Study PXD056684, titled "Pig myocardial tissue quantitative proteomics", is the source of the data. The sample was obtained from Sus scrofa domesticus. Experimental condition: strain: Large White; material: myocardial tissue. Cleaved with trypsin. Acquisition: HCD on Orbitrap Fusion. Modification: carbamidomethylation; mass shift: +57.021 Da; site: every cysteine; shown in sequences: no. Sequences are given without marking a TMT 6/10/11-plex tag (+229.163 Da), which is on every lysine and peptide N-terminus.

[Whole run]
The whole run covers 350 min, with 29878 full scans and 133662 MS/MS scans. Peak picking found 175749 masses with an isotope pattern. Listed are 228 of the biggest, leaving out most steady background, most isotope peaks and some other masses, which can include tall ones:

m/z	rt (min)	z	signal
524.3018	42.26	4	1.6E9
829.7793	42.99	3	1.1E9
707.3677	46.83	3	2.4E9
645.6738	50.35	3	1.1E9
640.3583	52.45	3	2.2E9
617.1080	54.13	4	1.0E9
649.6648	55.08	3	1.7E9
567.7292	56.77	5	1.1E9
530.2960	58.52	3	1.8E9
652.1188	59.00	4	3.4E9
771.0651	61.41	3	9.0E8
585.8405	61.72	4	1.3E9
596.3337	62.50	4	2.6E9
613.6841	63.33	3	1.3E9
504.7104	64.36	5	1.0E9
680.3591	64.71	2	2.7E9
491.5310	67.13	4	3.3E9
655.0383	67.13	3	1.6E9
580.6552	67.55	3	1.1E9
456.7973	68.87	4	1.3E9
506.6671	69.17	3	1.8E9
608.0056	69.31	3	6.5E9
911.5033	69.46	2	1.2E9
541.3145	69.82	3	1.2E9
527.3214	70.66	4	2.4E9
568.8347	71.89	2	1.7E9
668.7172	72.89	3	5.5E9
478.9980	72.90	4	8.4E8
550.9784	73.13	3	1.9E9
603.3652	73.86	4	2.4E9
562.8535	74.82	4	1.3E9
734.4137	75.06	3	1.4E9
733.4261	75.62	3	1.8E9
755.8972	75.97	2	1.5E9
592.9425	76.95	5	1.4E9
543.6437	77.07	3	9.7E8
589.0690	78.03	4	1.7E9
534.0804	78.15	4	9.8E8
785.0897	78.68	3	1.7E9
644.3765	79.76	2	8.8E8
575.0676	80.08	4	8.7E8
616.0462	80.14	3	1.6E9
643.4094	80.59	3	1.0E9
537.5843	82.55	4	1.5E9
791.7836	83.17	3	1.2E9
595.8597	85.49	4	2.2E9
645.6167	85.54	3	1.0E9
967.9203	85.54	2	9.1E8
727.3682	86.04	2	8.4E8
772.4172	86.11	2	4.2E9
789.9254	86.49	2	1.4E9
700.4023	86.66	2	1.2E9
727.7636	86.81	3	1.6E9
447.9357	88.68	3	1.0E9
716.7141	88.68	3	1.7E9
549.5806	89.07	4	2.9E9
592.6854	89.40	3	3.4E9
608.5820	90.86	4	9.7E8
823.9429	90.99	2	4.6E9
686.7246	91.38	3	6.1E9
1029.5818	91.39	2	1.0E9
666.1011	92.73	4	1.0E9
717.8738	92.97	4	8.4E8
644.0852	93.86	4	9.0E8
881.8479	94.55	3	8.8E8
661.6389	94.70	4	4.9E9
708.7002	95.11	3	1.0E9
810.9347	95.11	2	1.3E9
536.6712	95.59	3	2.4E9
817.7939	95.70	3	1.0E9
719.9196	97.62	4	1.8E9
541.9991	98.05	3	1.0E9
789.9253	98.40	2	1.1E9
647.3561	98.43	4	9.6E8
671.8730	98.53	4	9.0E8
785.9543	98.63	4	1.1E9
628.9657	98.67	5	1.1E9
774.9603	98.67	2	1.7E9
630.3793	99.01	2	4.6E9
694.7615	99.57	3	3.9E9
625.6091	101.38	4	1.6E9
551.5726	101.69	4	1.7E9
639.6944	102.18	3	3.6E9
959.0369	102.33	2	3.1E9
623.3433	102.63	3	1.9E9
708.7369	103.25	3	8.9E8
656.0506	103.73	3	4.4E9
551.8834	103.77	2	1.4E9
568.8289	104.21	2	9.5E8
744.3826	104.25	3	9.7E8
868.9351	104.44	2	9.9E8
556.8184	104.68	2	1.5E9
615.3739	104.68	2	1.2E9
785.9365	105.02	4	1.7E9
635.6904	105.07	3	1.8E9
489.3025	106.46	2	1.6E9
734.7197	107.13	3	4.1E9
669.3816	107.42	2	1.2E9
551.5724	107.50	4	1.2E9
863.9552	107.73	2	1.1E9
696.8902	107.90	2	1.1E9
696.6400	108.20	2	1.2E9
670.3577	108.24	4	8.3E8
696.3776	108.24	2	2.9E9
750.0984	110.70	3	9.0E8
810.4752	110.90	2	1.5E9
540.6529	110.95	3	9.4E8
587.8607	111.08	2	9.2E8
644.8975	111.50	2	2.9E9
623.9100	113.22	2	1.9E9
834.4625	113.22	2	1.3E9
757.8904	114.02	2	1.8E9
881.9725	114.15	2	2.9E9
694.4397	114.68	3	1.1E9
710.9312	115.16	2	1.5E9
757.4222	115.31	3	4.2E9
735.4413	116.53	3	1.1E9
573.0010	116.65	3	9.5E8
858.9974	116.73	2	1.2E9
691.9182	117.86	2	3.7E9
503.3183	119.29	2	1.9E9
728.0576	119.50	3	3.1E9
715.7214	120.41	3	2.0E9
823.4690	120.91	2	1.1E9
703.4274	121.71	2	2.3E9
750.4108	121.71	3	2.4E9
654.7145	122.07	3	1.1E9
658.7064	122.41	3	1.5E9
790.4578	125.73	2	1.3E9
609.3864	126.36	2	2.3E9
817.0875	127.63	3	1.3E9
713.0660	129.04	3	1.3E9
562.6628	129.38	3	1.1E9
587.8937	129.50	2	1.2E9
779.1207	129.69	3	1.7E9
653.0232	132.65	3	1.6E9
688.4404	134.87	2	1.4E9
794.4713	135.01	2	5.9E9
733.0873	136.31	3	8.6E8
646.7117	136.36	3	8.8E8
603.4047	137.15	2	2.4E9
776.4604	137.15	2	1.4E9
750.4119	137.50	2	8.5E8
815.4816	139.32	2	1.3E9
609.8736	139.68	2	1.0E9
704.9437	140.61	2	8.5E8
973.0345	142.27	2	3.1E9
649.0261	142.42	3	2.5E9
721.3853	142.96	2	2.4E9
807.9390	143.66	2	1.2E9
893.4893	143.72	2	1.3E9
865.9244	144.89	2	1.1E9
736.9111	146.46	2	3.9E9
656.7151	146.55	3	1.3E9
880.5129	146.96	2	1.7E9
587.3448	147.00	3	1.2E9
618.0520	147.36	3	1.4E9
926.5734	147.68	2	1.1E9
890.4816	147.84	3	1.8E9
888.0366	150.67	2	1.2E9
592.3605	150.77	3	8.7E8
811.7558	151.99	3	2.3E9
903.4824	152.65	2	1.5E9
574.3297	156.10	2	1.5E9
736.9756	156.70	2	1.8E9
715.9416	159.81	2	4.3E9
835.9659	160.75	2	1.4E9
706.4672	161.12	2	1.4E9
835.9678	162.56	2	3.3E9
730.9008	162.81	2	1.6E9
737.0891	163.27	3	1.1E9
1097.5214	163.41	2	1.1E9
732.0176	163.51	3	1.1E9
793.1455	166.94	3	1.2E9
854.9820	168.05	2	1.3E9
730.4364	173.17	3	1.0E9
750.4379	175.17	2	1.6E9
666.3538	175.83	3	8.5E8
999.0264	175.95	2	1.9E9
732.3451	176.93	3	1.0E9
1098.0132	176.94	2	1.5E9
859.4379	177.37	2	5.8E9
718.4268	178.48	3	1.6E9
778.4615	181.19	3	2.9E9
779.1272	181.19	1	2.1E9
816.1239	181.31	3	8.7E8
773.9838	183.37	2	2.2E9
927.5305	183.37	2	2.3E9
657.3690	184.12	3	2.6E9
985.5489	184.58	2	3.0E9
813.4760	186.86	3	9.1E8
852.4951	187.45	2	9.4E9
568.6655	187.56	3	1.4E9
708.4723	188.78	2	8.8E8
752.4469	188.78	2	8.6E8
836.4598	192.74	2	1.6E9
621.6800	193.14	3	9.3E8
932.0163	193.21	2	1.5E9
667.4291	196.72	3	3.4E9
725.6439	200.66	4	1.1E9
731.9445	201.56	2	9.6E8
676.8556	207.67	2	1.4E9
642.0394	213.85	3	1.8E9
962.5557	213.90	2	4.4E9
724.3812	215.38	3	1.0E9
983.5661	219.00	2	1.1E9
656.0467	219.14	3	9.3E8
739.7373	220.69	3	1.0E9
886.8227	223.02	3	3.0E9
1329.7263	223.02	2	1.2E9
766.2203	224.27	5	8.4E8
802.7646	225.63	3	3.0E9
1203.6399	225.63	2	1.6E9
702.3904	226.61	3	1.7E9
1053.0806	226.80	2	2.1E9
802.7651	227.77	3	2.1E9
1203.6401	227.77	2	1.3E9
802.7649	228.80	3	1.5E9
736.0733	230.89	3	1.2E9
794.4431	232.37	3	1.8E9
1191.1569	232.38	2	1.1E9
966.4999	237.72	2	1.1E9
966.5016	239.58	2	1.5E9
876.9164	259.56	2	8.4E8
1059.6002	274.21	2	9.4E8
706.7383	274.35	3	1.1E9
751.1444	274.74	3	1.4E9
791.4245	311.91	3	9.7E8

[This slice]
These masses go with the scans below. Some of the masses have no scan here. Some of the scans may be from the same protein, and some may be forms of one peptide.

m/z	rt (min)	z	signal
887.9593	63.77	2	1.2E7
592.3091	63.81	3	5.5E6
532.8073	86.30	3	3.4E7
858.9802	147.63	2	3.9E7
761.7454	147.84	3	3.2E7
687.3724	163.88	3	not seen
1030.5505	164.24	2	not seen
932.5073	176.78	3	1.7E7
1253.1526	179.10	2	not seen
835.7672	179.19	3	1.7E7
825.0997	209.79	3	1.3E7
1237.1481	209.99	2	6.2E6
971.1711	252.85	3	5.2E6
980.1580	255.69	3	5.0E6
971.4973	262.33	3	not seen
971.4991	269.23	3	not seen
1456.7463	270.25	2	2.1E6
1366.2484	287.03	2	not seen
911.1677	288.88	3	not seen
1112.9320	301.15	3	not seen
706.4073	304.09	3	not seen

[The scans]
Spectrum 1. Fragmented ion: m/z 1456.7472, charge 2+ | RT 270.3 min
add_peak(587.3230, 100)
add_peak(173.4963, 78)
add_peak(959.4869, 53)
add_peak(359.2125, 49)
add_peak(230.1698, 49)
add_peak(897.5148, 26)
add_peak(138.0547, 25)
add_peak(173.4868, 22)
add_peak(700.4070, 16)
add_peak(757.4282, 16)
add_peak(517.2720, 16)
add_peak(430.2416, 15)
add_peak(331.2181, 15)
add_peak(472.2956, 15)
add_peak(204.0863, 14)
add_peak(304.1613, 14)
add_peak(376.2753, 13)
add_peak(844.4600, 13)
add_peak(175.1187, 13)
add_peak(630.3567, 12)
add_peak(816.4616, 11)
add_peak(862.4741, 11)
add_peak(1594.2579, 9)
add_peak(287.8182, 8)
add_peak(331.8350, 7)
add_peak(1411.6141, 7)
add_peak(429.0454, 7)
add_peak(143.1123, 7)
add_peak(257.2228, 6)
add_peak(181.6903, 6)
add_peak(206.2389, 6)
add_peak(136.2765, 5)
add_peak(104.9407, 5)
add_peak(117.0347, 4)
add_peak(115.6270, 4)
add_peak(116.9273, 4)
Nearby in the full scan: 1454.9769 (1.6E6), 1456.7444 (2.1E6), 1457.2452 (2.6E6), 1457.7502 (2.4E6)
First choice: ELDLGSN(deam)GLGDAGIAELCPGLLSPASR
Confidence in the match: 90%
Protein: Ribonuclease inhibitor (RNH1, P10775)
Peak assignments: 587.3230 [b3]; 959.4869 [b7]; 359.2125 [b1]; 230.1698 [tag ion]; 897.5148 [y9]; 700.4070 [b4]; 757.4282 [b5]; 517.2720 [y5]; 430.2416 [y4]; 331.2181 [a1]; 472.2956 [b2]; 844.4600 [b6]; 175.1187 [y1]; 630.3567 [y6]; 816.4616 [a6]

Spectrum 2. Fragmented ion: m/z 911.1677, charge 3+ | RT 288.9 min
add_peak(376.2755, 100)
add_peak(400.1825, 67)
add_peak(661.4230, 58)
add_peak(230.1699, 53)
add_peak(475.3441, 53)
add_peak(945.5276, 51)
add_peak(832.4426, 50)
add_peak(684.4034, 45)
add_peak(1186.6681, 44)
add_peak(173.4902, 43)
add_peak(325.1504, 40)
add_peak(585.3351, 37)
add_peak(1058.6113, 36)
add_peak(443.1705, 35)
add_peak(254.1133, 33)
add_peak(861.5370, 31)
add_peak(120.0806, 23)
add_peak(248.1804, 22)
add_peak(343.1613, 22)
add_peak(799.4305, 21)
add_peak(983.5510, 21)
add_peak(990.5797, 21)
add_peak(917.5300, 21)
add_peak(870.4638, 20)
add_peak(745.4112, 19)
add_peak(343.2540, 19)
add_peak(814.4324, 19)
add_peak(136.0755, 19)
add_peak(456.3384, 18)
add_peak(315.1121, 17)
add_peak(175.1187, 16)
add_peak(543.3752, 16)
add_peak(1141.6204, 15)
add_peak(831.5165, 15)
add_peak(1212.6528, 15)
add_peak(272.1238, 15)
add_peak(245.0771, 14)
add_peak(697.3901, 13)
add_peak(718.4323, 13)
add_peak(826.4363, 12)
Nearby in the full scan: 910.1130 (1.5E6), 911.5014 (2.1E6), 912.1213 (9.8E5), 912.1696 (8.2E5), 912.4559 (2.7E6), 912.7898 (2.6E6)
First choice: LLCESLLQPGCQLESLWVK
Confidence in the match: 99%
Protein: Ribonuclease inhibitor (RNH1, P10775)
Peak assignments: 376.2755 [y1]; 661.4230 [y3]; 230.1699 [tag ion]; 475.3441 [y2]; 945.5276 [b6]; 832.4426 [b5]; 1186.6681 [b8]; 1058.6113 [b7]; 443.1705 [int QPGC]; 861.5370 [y5]; 990.5797 [y6]; 917.5300 [a6]; 745.4112 [b4]; 343.2540 [b1]; 814.4324 [b5-18]; 456.3384 [b2]; 315.1121 [int PGC]

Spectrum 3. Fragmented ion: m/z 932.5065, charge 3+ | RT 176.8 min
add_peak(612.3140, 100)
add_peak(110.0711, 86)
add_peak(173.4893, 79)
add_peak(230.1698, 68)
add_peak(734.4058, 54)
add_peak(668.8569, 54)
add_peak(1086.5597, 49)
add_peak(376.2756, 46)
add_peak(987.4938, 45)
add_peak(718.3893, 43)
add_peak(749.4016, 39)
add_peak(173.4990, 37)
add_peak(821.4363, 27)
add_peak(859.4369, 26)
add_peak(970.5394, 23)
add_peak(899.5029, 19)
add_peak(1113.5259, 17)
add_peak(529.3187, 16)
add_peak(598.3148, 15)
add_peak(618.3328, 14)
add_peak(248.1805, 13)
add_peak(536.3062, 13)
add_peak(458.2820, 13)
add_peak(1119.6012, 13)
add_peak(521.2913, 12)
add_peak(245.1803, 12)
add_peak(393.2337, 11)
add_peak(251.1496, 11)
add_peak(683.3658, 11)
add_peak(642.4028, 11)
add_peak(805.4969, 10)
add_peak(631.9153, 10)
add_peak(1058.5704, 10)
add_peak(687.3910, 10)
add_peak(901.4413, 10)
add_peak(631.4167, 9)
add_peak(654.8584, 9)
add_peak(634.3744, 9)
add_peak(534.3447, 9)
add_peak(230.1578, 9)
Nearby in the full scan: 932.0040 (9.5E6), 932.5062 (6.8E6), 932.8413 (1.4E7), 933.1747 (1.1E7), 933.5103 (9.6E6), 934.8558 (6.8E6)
First choice: TNELGDAGVHLVLQGLQSPTCK
Confidence in the match: 99%
Protein: Ribonuclease inhibitor (RNH1, P10775)
Peak assignments: 612.3140 [b10^2]; 110.0711 [Imm-H]; 230.1698 [tag ion]; 734.4058 [y4]; 668.8569 [b11^2]; 1086.5597 [b9]; 376.2756 [y1]; 987.4938 [b8]; 718.3893 [b12^2]; 821.4363 [y5]; 859.4369 [b6]; 536.3062 [y2]; 1119.6012 [y8]; 251.1496 [int HL]; 1058.5704 [a9]; 687.3910 [b4]

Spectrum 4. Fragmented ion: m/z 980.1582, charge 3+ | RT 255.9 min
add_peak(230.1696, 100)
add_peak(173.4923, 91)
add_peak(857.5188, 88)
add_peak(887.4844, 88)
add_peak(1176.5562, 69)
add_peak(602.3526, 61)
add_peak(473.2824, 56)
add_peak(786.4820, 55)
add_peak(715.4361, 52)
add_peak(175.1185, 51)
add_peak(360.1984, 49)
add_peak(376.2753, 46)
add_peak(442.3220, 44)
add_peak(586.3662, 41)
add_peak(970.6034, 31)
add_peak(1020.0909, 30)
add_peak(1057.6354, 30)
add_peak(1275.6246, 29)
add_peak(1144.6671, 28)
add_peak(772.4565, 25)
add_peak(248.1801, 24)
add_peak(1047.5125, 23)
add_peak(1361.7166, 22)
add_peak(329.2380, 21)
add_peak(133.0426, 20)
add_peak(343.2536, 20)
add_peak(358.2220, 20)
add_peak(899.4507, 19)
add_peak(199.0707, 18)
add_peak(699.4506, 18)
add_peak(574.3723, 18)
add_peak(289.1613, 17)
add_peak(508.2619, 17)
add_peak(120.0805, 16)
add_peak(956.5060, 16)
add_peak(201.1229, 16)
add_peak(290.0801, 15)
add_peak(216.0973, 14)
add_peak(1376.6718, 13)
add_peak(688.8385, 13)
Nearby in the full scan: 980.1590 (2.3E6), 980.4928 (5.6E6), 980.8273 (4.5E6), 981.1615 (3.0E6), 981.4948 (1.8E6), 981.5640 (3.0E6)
First choice: VLCLGDCEVTNSGCSSLASLLLANR
Confidence in the match: 99%
Protein: Ribonuclease inhibitor (RNH1, P10775)
Peak assignments: 230.1696 [tag ion]; 857.5188 [y8]; 887.4844 [b6]; 1176.5562 [b8]; 602.3526 [b3]; 473.2824 [y4]; 786.4820 [y7]; 715.4361 [b4]; 175.1185 [y1]; 360.1984 [y3]; 442.3220 [b2]; 586.3662 [y5]; 970.6034 [y9]; 1057.6354 [y10]; 1275.6246 [b9]; 1144.6671 [y11]; 772.4565 [b5]; 1047.5125 [b7]; 1361.7166 [y13]; 329.2380 [b1]; 133.0426 [Imm-C(cam)]; 699.4506 [y6]; 289.1613 [y2]; 201.1229 [int VT]; 290.0801 [int CE]; 216.0973 [int TN]; 1376.6718 [b10]

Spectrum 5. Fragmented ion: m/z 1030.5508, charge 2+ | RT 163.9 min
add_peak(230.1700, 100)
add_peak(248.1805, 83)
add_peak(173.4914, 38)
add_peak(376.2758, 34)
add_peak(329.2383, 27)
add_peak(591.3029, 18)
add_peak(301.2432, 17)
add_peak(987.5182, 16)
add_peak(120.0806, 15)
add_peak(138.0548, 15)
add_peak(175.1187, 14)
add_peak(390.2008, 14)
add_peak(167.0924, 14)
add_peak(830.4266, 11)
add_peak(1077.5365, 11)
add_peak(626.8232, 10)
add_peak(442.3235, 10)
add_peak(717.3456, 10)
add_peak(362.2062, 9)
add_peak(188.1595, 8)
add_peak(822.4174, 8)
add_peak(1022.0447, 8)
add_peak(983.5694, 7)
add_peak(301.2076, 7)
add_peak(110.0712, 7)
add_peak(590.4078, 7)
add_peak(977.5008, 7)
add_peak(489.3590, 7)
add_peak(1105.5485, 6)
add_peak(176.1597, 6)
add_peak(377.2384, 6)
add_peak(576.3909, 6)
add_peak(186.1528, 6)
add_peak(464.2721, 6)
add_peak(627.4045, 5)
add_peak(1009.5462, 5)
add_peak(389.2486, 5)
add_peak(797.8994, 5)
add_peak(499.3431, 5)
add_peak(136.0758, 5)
First choice: VLGQGLADSACQLETLR
Confidence in the match: 90%
Protein: Ribonuclease inhibitor (RNH1, P10775)
Peak assignments: 230.1700 [tag ion]; 329.2383 [b1]; 301.2432 [a1]; 175.1187 [y1]; 1077.5365 [y9]; 442.3235 [b2]; 717.3456 [y13^2]; 1022.0447 [precursor-17^2]; 983.5694 [b8]; 627.4045 [b4]; 389.2486 [y3]; 499.3431 [b3]

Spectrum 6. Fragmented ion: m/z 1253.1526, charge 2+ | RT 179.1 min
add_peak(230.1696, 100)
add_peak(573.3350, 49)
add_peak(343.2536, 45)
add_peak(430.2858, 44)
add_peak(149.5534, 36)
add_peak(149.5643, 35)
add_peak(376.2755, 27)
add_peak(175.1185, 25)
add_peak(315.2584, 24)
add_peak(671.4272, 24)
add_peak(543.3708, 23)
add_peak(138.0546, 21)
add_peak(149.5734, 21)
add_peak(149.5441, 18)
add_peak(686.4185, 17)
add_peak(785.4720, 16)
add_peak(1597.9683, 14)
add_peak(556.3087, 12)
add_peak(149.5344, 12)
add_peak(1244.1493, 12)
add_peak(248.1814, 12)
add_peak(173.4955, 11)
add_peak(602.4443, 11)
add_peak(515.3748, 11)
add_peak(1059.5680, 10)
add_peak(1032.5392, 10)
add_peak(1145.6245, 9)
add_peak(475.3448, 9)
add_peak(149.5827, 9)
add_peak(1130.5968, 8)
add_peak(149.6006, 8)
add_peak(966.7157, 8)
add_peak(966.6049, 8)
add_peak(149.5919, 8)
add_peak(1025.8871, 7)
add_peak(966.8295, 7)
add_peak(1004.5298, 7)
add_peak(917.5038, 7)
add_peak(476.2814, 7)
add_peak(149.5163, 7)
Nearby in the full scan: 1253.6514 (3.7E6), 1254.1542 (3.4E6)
First choice: LSLQNCSLTEAGCGVLPSTLR
Confidence in the match: 99%
Protein: Ribonuclease inhibitor (RNH1, P10775)
Peak assignments: 230.1696 [tag ion]; 573.3350 [y5]; 343.2536 [b1]; 430.2858 [b2]; 175.1185 [y1]; 315.2584 [a1]; 671.4272 [b4]; 543.3708 [b3]; 686.4185 [y6]; 785.4720 [b5]; 556.3087 [y5-17]; 1244.1493 [precursor-18^2]; 515.3748 [a3]; 1059.5680 [y10]; 1032.5392 [b7]; 1145.6245 [b8]; 1130.5968 [y11]; 476.2814 [y4]

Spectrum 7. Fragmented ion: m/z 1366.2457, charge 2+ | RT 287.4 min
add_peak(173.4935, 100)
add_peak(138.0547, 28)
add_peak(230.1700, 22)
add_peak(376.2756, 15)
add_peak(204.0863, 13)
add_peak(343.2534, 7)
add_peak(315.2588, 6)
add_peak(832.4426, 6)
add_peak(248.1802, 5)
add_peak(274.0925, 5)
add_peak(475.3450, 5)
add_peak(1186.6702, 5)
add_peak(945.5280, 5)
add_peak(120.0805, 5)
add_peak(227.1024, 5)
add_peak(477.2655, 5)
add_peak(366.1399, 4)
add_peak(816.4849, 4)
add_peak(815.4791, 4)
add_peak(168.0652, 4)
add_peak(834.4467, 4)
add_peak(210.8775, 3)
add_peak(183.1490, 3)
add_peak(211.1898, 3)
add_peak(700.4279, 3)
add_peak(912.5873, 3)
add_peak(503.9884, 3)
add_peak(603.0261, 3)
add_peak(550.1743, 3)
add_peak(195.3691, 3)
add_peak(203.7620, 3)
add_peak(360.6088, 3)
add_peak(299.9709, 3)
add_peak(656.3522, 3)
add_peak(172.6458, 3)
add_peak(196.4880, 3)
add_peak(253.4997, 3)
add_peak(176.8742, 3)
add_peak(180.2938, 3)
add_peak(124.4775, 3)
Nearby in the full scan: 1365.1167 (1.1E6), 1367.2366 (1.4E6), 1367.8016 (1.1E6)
The same neutral mass as scan 2, in a different charge state. The peaks in common include that scan's b1, b5, b6, b8, y1 and y2.
First choice: LLCESLLQPGCQLESLWVK
Confidence in the match: 90%
Protein: Ribonuclease inhibitor (RNH1, P10775)
Peak assignments: 230.1700 [tag ion]; 376.2756 [y1]; 343.2534 [b1]; 315.2588 [a1]; 832.4426 [b5]; 475.3450 [y2]; 1186.6702 [b8]; 945.5280 [b6]

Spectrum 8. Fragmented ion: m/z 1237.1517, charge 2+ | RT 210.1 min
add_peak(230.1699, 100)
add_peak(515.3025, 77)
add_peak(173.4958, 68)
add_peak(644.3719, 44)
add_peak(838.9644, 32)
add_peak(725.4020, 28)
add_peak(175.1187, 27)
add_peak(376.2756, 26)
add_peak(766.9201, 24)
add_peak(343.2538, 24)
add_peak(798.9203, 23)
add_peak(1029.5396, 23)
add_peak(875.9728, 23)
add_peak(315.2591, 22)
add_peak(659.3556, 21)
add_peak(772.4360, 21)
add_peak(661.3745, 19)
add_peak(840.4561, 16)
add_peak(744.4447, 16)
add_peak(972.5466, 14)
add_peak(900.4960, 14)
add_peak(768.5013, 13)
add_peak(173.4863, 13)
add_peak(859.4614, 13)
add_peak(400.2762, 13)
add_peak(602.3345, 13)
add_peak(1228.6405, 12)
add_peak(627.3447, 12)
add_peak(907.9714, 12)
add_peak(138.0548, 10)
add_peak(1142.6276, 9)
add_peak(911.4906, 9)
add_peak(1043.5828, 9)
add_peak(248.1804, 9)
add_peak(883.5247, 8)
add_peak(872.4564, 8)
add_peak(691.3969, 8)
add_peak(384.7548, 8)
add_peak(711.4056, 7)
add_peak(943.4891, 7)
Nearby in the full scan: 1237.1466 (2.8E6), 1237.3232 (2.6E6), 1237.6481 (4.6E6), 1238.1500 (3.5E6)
First choice: LGDSGIQELCQALSQPGTTLR
Confidence in the match: 99%
Protein: Ribonuclease inhibitor (RNH1, P10775)
Peak assignments: 230.1699 [tag ion]; 515.3025 [b3]; 644.3719 [y6]; 175.1187 [y1]; 343.2538 [b1]; 1029.5396 [b8]; 315.2591 [a1]; 659.3556 [b5]; 772.4360 [b6]; 744.4447 [a6]; 972.5466 [y9]; 900.4960 [b7]; 859.4614 [y8]; 400.2762 [b2]; 602.3345 [b4]; 1228.6405 [precursor-17^2]; 627.3447 [y6-17]; 907.9714 [y16^2]; 1142.6276 [b9]; 1043.5828 [y10]

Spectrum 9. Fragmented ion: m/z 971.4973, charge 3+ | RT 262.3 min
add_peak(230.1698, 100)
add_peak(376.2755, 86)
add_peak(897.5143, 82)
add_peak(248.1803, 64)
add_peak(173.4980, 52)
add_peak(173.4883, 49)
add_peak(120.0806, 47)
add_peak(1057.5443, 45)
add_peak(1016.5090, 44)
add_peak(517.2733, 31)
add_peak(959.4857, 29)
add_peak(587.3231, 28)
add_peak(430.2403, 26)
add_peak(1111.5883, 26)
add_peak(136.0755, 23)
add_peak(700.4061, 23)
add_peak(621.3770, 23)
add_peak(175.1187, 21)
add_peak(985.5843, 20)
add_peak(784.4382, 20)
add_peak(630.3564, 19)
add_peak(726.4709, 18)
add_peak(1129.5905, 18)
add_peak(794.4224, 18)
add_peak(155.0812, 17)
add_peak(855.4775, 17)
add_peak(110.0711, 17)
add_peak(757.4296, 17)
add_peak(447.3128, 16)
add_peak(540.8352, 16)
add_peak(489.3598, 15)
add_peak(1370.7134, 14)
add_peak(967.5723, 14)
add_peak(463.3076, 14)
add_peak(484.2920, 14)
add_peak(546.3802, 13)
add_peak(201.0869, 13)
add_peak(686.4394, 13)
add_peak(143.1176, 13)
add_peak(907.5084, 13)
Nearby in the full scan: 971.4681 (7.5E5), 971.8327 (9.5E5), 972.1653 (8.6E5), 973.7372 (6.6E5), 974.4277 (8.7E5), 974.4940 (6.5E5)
The same neutral mass as scan 1, at another charge, but 8 min earlier. Shared peaks include scan 1's b4, b5, b7, y1, y4, y5, y6 and y9.
First choice: ELDLGSN(deam)GLGDAGIAELCPGLLSPASR
Confidence in the match: 98%
Protein: Ribonuclease inhibitor (RNH1, P10775)
Peak assignments: 230.1698 [tag ion]; 897.5143 [y9]; 1057.5443 [y10]; 1016.5090 [b8]; 517.2733 [y5]; 959.4857 [b7]; 587.3231 [b3]; 430.2403 [y4]; 1111.5883 [b9-18]; 700.4061 [b4]; 175.1187 [y1]; 630.3564 [y6]; 1129.5905 [b9]; 757.4296 [b5]; 1370.7134 [y13]

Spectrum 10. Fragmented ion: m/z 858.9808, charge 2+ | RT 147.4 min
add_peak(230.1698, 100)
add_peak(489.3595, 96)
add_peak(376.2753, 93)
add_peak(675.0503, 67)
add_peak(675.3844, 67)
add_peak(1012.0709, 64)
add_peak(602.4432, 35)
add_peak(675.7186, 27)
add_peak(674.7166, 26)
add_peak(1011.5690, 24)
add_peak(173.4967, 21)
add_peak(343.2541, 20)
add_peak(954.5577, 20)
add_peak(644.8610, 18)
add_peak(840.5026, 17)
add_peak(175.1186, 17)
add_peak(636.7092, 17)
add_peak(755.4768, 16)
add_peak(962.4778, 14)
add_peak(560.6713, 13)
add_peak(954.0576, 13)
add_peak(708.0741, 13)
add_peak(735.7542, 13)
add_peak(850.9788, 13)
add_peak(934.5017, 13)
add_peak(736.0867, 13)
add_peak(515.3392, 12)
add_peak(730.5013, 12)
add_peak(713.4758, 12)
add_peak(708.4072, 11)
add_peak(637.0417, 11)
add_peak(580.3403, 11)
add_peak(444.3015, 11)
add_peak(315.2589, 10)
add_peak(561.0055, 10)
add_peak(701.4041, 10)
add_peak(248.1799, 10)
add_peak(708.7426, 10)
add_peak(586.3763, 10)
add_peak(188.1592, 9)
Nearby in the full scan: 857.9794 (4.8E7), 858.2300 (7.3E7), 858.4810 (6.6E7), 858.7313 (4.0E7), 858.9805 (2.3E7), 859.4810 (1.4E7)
First choice: LTAASCEPLASVLR
Confidence in the match: 90%
Protein: Ribonuclease inhibitor (RNH1, P10775)
Peak assignments: 230.1698 [tag ion]; 343.2541 [b1]; 175.1186 [y1]; 755.4768 [y7]; 962.4778 [b7]; 515.3392 [b3]; 444.3015 [b2]; 315.2589 [a1]; 586.3763 [b4]

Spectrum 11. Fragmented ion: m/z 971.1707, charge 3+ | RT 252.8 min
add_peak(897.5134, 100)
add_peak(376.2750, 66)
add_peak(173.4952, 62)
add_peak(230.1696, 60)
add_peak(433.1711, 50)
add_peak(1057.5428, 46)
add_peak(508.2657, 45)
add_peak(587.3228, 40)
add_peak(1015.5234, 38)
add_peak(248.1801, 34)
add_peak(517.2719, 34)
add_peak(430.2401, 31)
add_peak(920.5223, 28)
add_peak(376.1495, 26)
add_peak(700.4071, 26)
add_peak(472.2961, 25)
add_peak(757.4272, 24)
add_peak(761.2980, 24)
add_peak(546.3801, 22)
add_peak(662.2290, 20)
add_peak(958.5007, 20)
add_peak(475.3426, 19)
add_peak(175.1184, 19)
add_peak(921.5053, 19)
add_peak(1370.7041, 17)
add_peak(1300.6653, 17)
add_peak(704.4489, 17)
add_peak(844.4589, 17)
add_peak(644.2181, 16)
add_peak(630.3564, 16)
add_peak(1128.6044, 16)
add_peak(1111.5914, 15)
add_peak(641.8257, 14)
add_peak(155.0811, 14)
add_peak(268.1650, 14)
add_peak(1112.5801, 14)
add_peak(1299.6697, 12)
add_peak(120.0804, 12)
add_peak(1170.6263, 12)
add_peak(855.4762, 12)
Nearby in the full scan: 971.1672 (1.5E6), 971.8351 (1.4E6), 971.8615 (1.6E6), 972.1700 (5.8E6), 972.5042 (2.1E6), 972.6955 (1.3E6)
Compared with scan 9, this peptide measures about 0.98 Da lighter. Recurring here: scan 9's b5, y1, y4, y5, y6, y9, y10 and y13. Shifted by that mass: scan 9's b7 to 958.5007, b8 to 1015.5234, b9 to 1128.6044.
First choice: ELDLGSNGLGDAGIAELCPGLLSPASR
Confidence in the match: 99%
Protein: Ribonuclease inhibitor (RNH1, P10775)
Peak assignments: 897.5134 [y9]; 230.1696 [tag ion]; 1057.5428 [y10]; 587.3228 [b3]; 1015.5234 [b8]; 517.2719 [y5]; 430.2401 [y4]; 700.4071 [b4]; 472.2961 [b2]; 757.4272 [b5]; 958.5007 [b7]; 175.1184 [y1]; 1370.7041 [y13]; 1300.6653 [b11]; 844.4589 [b6]; 630.3564 [y6]; 1128.6044 [b9]; 641.8257 [y12-17^2]; 155.0811 [int PG]; 268.1650 [int PGL]; 1299.6697 [y12]; 1170.6263 [y11]

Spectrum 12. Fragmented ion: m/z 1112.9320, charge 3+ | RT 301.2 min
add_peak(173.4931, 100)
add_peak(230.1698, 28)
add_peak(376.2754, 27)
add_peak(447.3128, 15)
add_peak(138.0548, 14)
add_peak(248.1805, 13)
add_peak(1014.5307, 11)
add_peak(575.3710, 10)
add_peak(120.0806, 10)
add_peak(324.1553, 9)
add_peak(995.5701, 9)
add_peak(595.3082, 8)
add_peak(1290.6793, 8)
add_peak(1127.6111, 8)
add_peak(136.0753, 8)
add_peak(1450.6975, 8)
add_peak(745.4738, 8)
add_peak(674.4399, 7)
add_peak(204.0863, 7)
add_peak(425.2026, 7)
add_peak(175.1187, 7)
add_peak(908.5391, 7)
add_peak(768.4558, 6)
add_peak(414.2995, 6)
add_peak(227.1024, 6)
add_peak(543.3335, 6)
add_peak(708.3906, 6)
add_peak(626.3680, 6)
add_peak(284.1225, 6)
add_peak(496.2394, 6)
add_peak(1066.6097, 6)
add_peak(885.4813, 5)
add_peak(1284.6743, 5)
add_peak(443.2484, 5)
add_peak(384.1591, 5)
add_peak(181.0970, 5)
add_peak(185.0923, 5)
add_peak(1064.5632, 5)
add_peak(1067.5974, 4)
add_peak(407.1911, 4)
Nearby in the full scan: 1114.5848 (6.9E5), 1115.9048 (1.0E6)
First choice: EAILNDEIYCPPETAVLLASYAVQAK
Confidence in the match: 99%
Protein: Radixin (RDX, P26044)
Peak assignments: 230.1698 [tag ion]; 376.2754 [y1]; 447.3128 [y2]; 1014.5307 [b7]; 575.3710 [y3]; 324.1553 [int PPE]; 995.5701 [y7]; 595.3082 [int PPETAV]; 1290.6793 [b9]; 1127.6111 [b8]; 136.0753 [Imm-Y]; 1450.6975 [b10]; 745.4738 [y5]; 674.4399 [y4]; 425.2026 [int PPET]; 908.5391 [y6]; 543.3335 [b3]; 496.2394 [int PPETA]; 1066.6097 [y8]; 885.4813 [b6]

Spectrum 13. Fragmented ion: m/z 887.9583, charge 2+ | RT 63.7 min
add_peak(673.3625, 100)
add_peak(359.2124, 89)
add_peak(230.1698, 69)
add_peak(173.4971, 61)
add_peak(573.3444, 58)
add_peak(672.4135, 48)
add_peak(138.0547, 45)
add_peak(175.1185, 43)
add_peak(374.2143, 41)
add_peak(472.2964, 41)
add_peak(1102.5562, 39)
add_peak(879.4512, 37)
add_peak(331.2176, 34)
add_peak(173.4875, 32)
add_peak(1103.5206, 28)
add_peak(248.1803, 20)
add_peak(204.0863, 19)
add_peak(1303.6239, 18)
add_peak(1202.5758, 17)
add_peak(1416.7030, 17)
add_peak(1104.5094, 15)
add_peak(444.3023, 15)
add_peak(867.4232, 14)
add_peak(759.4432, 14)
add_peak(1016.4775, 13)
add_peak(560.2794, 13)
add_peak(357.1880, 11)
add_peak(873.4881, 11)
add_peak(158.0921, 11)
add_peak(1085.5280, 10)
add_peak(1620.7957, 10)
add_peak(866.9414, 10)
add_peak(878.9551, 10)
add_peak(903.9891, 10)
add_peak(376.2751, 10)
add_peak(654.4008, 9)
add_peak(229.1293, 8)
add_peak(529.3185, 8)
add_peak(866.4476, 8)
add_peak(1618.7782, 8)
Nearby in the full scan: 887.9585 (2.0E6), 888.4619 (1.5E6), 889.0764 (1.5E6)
First choice: ELTVSNNDIGEAGAR
Confidence in the match: 99%
Protein: Ribonuclease inhibitor (RNH1, P10775)
Peak assignments: 673.3625 [y7]; 359.2124 [b1]; 230.1698 [tag ion]; 573.3444 [b3]; 672.4135 [b4]; 175.1185 [y1]; 374.2143 [y4]; 472.2964 [b2]; 1102.5562 [b8]; 879.4512 [precursor-17^2]; 331.2176 [a1]; 1303.6239 [y13]; 1202.5758 [y12]; 1416.7030 [y14]; 444.3023 [a2]; 759.4432 [b5]; 1016.4775 [y10]; 560.2794 [y6]; 357.1880 [y4-17]; 873.4881 [b6]; 158.0921 [y1-17]; 1085.5280 [b8-17]; 878.9551 [precursor-18^2]; 654.4008 [b4-18]; 229.1293 [y2-17]

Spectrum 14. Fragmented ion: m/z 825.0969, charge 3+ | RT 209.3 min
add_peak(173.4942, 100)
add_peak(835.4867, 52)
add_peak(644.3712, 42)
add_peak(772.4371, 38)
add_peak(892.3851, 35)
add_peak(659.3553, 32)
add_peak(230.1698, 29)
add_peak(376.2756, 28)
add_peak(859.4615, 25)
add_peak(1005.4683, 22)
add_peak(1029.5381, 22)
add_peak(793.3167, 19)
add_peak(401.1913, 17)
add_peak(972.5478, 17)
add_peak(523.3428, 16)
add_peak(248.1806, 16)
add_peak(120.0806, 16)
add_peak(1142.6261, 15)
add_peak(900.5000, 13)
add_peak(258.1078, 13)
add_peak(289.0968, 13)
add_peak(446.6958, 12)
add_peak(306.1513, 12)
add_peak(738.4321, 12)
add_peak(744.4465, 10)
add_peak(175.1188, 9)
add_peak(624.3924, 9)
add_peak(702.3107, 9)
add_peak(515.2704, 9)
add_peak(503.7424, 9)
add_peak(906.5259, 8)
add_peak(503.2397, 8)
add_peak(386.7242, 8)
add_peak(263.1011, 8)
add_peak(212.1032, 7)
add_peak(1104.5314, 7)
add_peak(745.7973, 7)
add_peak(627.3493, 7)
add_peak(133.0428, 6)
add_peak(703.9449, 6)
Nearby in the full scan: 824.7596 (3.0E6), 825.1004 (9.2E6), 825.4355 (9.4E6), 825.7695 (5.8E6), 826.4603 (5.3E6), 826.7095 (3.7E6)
The same neutral mass as scan 8, at another charge. The peaks in common include scan 8's b6, b7, b8, b9, y1, y6, y8 and y9.
First choice: LGDSGIQELCQALSQPGTTLR
Confidence in the match: 90%
Protein: Ribonuclease inhibitor (RNH1, P10775)
Peak assignments: 644.3712 [y6]; 772.4371 [b6]; 659.3553 [b5]; 230.1698 [tag ion]; 859.4615 [y8]; 1029.5381 [b8]; 972.5478 [y9]; 1142.6261 [b9]; 900.5000 [b7]; 744.4465 [a6]; 175.1188 [y1]; 386.7242 [y7^2]; 627.3493 [y6-17]; 133.0428 [Imm-C(cam)]
Probable co-eluting peptide: GADCCVLVFDVTAPNTFK (3+), giving 376.2756 [y1]; 523.3428 [y2]; 624.3924 [y3]; 738.4321 [y4]; 793.3167 [b5]; 835.4867 [y5]; 892.3851 [b6]; 906.5259 [y6]; 1005.4683 [b7]; 1104.5314 [b8]

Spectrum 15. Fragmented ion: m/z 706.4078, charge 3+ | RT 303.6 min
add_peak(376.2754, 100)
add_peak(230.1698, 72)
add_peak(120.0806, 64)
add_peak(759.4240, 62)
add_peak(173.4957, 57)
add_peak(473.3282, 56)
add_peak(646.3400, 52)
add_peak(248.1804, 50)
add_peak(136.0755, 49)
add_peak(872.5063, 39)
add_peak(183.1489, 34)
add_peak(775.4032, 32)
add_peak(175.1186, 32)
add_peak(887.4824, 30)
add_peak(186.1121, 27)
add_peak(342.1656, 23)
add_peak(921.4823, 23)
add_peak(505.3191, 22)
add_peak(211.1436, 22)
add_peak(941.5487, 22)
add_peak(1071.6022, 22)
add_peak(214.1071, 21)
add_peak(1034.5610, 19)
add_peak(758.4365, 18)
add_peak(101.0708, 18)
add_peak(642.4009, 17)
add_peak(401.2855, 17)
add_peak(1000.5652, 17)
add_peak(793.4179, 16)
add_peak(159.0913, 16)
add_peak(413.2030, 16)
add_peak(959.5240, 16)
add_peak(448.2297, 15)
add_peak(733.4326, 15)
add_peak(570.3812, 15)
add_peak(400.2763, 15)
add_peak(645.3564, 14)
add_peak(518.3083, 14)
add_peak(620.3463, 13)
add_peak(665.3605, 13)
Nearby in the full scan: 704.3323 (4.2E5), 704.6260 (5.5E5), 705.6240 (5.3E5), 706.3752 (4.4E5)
First choice: WTELLPLLQQYEVVR at M+1
Confidence in the match: 99%
Protein: Ribonuclease inhibitor (RNH1, P10775)
Peak assignments: 230.1698 [tag ion]; 759.4240 [b4]; 646.3400 [b3]; 136.0755 [Imm-Y]; 872.5063 [b5]; 775.4032 [y6-18]; 175.1186 [y1]; 921.4823 [y7]; 1034.5610 [y8]; 101.0708 [Imm-Q]; 793.4179 [y6]; 159.0913 [Imm-W]; 665.3605 [y5]

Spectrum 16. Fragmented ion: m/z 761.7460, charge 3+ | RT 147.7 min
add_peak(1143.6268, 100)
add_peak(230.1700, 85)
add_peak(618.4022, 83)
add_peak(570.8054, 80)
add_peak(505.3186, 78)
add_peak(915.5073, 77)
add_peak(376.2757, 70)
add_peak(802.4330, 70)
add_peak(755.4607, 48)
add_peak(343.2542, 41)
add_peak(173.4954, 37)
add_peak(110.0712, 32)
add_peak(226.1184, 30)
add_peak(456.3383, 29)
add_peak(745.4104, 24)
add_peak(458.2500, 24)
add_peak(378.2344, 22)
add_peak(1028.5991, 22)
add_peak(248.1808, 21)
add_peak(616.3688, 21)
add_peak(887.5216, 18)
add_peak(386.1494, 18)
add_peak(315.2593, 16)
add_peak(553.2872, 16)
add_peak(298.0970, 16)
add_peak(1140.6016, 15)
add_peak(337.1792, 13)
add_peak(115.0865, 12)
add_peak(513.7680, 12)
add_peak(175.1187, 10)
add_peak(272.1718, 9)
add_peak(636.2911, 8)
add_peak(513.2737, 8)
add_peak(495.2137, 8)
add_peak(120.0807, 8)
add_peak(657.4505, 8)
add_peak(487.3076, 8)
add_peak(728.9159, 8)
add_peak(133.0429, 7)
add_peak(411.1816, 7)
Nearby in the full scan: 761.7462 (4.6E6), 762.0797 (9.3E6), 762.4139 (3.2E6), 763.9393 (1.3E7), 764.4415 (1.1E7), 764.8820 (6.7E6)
First choice: LLCEGLLDPQCHLEK
Confidence in the match: 99%
Protein: Ribonuclease inhibitor (RNH1, P10775)
Peak assignments: 1143.6268 [b8]; 230.1700 [tag ion]; 618.4022 [y3]; 570.8054 [y7^2]; 505.3186 [y2]; 376.2757 [y1]; 802.4330 [b5]; 755.4607 [y4]; 343.2542 [b1]; 110.0712 [Imm-H]; 226.1184 [int PQ]; 456.3383 [b2]; 745.4104 [b4]; 458.2500 [y5^2]; 378.2344 [y4^2]; 1028.5991 [b7]; 616.3688 [b3]; 386.1494 [int PQC]; 315.2593 [a1]; 298.0970 [int CH]; 1140.6016 [y7]; 513.7680 [y6-17^2]; 636.2911 [int PQCHL]; 513.2737 [y6-18^2]; 487.3076 [y2-18]; 133.0429 [Imm-C(cam)]; 411.1816 [int CHL]

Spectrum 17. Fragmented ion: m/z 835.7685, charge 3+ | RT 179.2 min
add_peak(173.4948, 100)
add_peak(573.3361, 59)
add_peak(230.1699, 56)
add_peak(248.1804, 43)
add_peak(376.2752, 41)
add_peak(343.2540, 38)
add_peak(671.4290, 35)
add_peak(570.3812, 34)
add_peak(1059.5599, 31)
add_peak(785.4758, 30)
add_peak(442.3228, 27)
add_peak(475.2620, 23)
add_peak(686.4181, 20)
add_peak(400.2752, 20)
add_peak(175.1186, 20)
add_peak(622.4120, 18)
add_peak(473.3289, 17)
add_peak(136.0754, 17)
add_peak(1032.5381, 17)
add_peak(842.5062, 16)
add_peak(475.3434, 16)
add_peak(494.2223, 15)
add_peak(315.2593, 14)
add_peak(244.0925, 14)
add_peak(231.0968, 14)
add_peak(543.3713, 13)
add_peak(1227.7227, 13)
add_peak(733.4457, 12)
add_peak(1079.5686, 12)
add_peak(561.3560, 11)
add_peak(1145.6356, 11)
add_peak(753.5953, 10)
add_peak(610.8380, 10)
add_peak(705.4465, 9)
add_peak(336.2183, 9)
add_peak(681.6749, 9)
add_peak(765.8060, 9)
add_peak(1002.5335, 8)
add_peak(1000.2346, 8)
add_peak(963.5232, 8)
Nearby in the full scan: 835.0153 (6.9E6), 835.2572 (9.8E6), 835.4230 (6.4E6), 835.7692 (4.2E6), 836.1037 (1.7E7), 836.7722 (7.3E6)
The same neutral mass as scan 6, in a different charge state and at about the same time. Recurring here: that scan's b3, b4, b5, b7, y1, y5, y6 and y10.
First choice: LSLQNCSLTEAGCGVLPSTLR
Confidence in the match: 99%
Protein: Ribonuclease inhibitor (RNH1, P10775)
Peak assignments: 573.3361 [y5]; 230.1699 [tag ion]; 343.2540 [b1]; 671.4290 [b4]; 1059.5599 [y10]; 785.4758 [b5]; 686.4181 [y6]; 175.1186 [y1]; 1032.5381 [b7]; 842.5062 [y8]; 315.2593 [a1]; 543.3713 [b3]; 1002.5335 [y9]

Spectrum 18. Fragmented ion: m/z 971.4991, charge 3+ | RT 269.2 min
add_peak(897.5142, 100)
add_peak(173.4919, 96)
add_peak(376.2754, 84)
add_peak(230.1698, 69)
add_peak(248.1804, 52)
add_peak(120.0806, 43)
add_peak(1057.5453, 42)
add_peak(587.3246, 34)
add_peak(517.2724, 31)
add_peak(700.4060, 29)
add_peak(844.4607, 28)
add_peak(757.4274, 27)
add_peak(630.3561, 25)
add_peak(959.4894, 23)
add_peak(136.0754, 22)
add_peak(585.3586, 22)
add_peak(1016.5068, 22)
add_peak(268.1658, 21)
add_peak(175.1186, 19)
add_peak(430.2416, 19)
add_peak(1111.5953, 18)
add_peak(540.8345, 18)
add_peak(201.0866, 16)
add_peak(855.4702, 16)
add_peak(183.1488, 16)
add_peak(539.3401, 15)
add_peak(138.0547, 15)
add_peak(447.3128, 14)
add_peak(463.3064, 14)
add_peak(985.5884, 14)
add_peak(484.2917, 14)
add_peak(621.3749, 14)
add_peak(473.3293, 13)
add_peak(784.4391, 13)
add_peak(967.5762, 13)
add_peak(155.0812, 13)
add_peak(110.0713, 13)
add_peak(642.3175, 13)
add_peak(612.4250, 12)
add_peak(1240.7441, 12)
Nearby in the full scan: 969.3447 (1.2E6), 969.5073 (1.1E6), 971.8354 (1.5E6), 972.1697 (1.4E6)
Same neutral mass as scan 1, in a different charge state. Shared peaks include that scan's b5, b6, b7, y1, y4, y5, y6 and y9.
First choice: ELDLGSN(deam)GLGDAGIAELCPGLLSPASR
Confidence in the match: 90%
Protein: Ribonuclease inhibitor (RNH1, P10775)
Peak assignments: 897.5142 [y9]; 230.1698 [tag ion]; 1057.5453 [y10]; 587.3246 [b3]; 517.2724 [y5]; 700.4060 [b4]; 844.4607 [b6]; 757.4274 [b5]; 630.3561 [y6]; 959.4894 [b7]; 1016.5068 [b8]; 268.1658 [int PGL]; 175.1186 [y1]; 430.2416 [y4]

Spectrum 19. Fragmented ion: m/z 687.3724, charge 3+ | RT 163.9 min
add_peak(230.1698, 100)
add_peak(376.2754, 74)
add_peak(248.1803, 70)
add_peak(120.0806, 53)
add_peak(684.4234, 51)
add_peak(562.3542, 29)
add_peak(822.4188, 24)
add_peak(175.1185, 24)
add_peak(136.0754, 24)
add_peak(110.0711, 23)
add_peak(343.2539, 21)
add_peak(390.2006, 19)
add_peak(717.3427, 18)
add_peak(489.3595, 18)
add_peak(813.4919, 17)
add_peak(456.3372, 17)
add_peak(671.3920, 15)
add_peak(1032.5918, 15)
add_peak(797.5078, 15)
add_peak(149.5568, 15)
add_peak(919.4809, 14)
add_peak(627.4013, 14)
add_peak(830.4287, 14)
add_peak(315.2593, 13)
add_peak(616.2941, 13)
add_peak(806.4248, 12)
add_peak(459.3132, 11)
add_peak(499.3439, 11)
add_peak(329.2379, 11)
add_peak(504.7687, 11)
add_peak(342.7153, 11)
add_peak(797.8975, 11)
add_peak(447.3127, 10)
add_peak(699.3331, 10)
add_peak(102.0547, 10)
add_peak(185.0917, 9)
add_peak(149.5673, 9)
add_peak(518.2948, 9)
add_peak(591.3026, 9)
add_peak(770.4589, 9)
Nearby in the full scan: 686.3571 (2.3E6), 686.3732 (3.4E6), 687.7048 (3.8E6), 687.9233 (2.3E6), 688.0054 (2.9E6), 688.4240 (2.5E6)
The same neutral mass as scan 5, at another charge and at about the same time. Shared peaks include that scan's b1, b3, b4 and y1.
First choice: VLGQGLADSACQLETLR
Confidence in the match: 99%
Protein: Ribonuclease inhibitor (RNH1, P10775)
Peak assignments: 230.1698 [tag ion]; 684.4234 [b5]; 175.1185 [y1]; 797.5078 [b6]; 627.4013 [b4]; 499.3439 [b3]; 329.2379 [b1]; 102.0547 [Imm-E]; 518.2948 [y4]

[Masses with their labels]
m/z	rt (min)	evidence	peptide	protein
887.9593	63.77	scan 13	ELTVSNNDIGEAGAR	RNH1
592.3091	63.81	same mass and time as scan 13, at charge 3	ELTVSNNDIGEAGAR	RNH1
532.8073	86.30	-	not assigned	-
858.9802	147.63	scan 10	LTAASCEPLASVLR	RNH1
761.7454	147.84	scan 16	LLCEGLLDPQCHLEK	RNH1
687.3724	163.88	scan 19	VLGQGLADSACQLETLR	RNH1
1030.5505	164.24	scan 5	VLGQGLADSACQLETLR	RNH1
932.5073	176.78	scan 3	TNELGDAGVHLVLQGLQSPTCK	RNH1
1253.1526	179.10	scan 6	LSLQNCSLTEAGCGVLPSTLR	RNH1
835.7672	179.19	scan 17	LSLQNCSLTEAGCGVLPSTLR	RNH1
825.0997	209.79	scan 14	LGDSGIQELCQALSQPGTTLR	RNH1
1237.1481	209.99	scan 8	LGDSGIQELCQALSQPGTTLR	RNH1
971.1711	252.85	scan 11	ELDLGSNGLGDAGIAELCPGLLSPASR	RNH1
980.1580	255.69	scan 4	VLCLGDCEVTNSGCSSLASLLLANR	RNH1
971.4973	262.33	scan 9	ELDLGSN(deam)GLGDAGIAELCPGLLSPASR	RNH1
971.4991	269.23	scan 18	ELDLGSN(deam)GLGDAGIAELCPGLLSPASR	RNH1
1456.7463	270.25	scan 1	ELDLGSN(deam)GLGDAGIAELCPGLLSPASR	RNH1
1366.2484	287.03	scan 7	LLCESLLQPGCQLESLWVK	RNH1
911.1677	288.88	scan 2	LLCESLLQPGCQLESLWVK	RNH1
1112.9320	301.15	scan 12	EAILNDEIYCPPETAVLLASYAVQAK	RDX
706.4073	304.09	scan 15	WTELLPLLQQYEVVR at M+1	RNH1

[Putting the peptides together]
- Scans 1, 2, 3, 4, 5, 6, 7, 8, 9, 10, 11, 13, 14, 15, 16, 17, 18 and 19: 11 peptides of Ribonuclease inhibitor (RNH1, P10775). These scans cover residues 15-29, 60-81, 85-105, 127-141, 149-162, 169-200, 226-252, 298-316 and 348-393 of its 456 residues.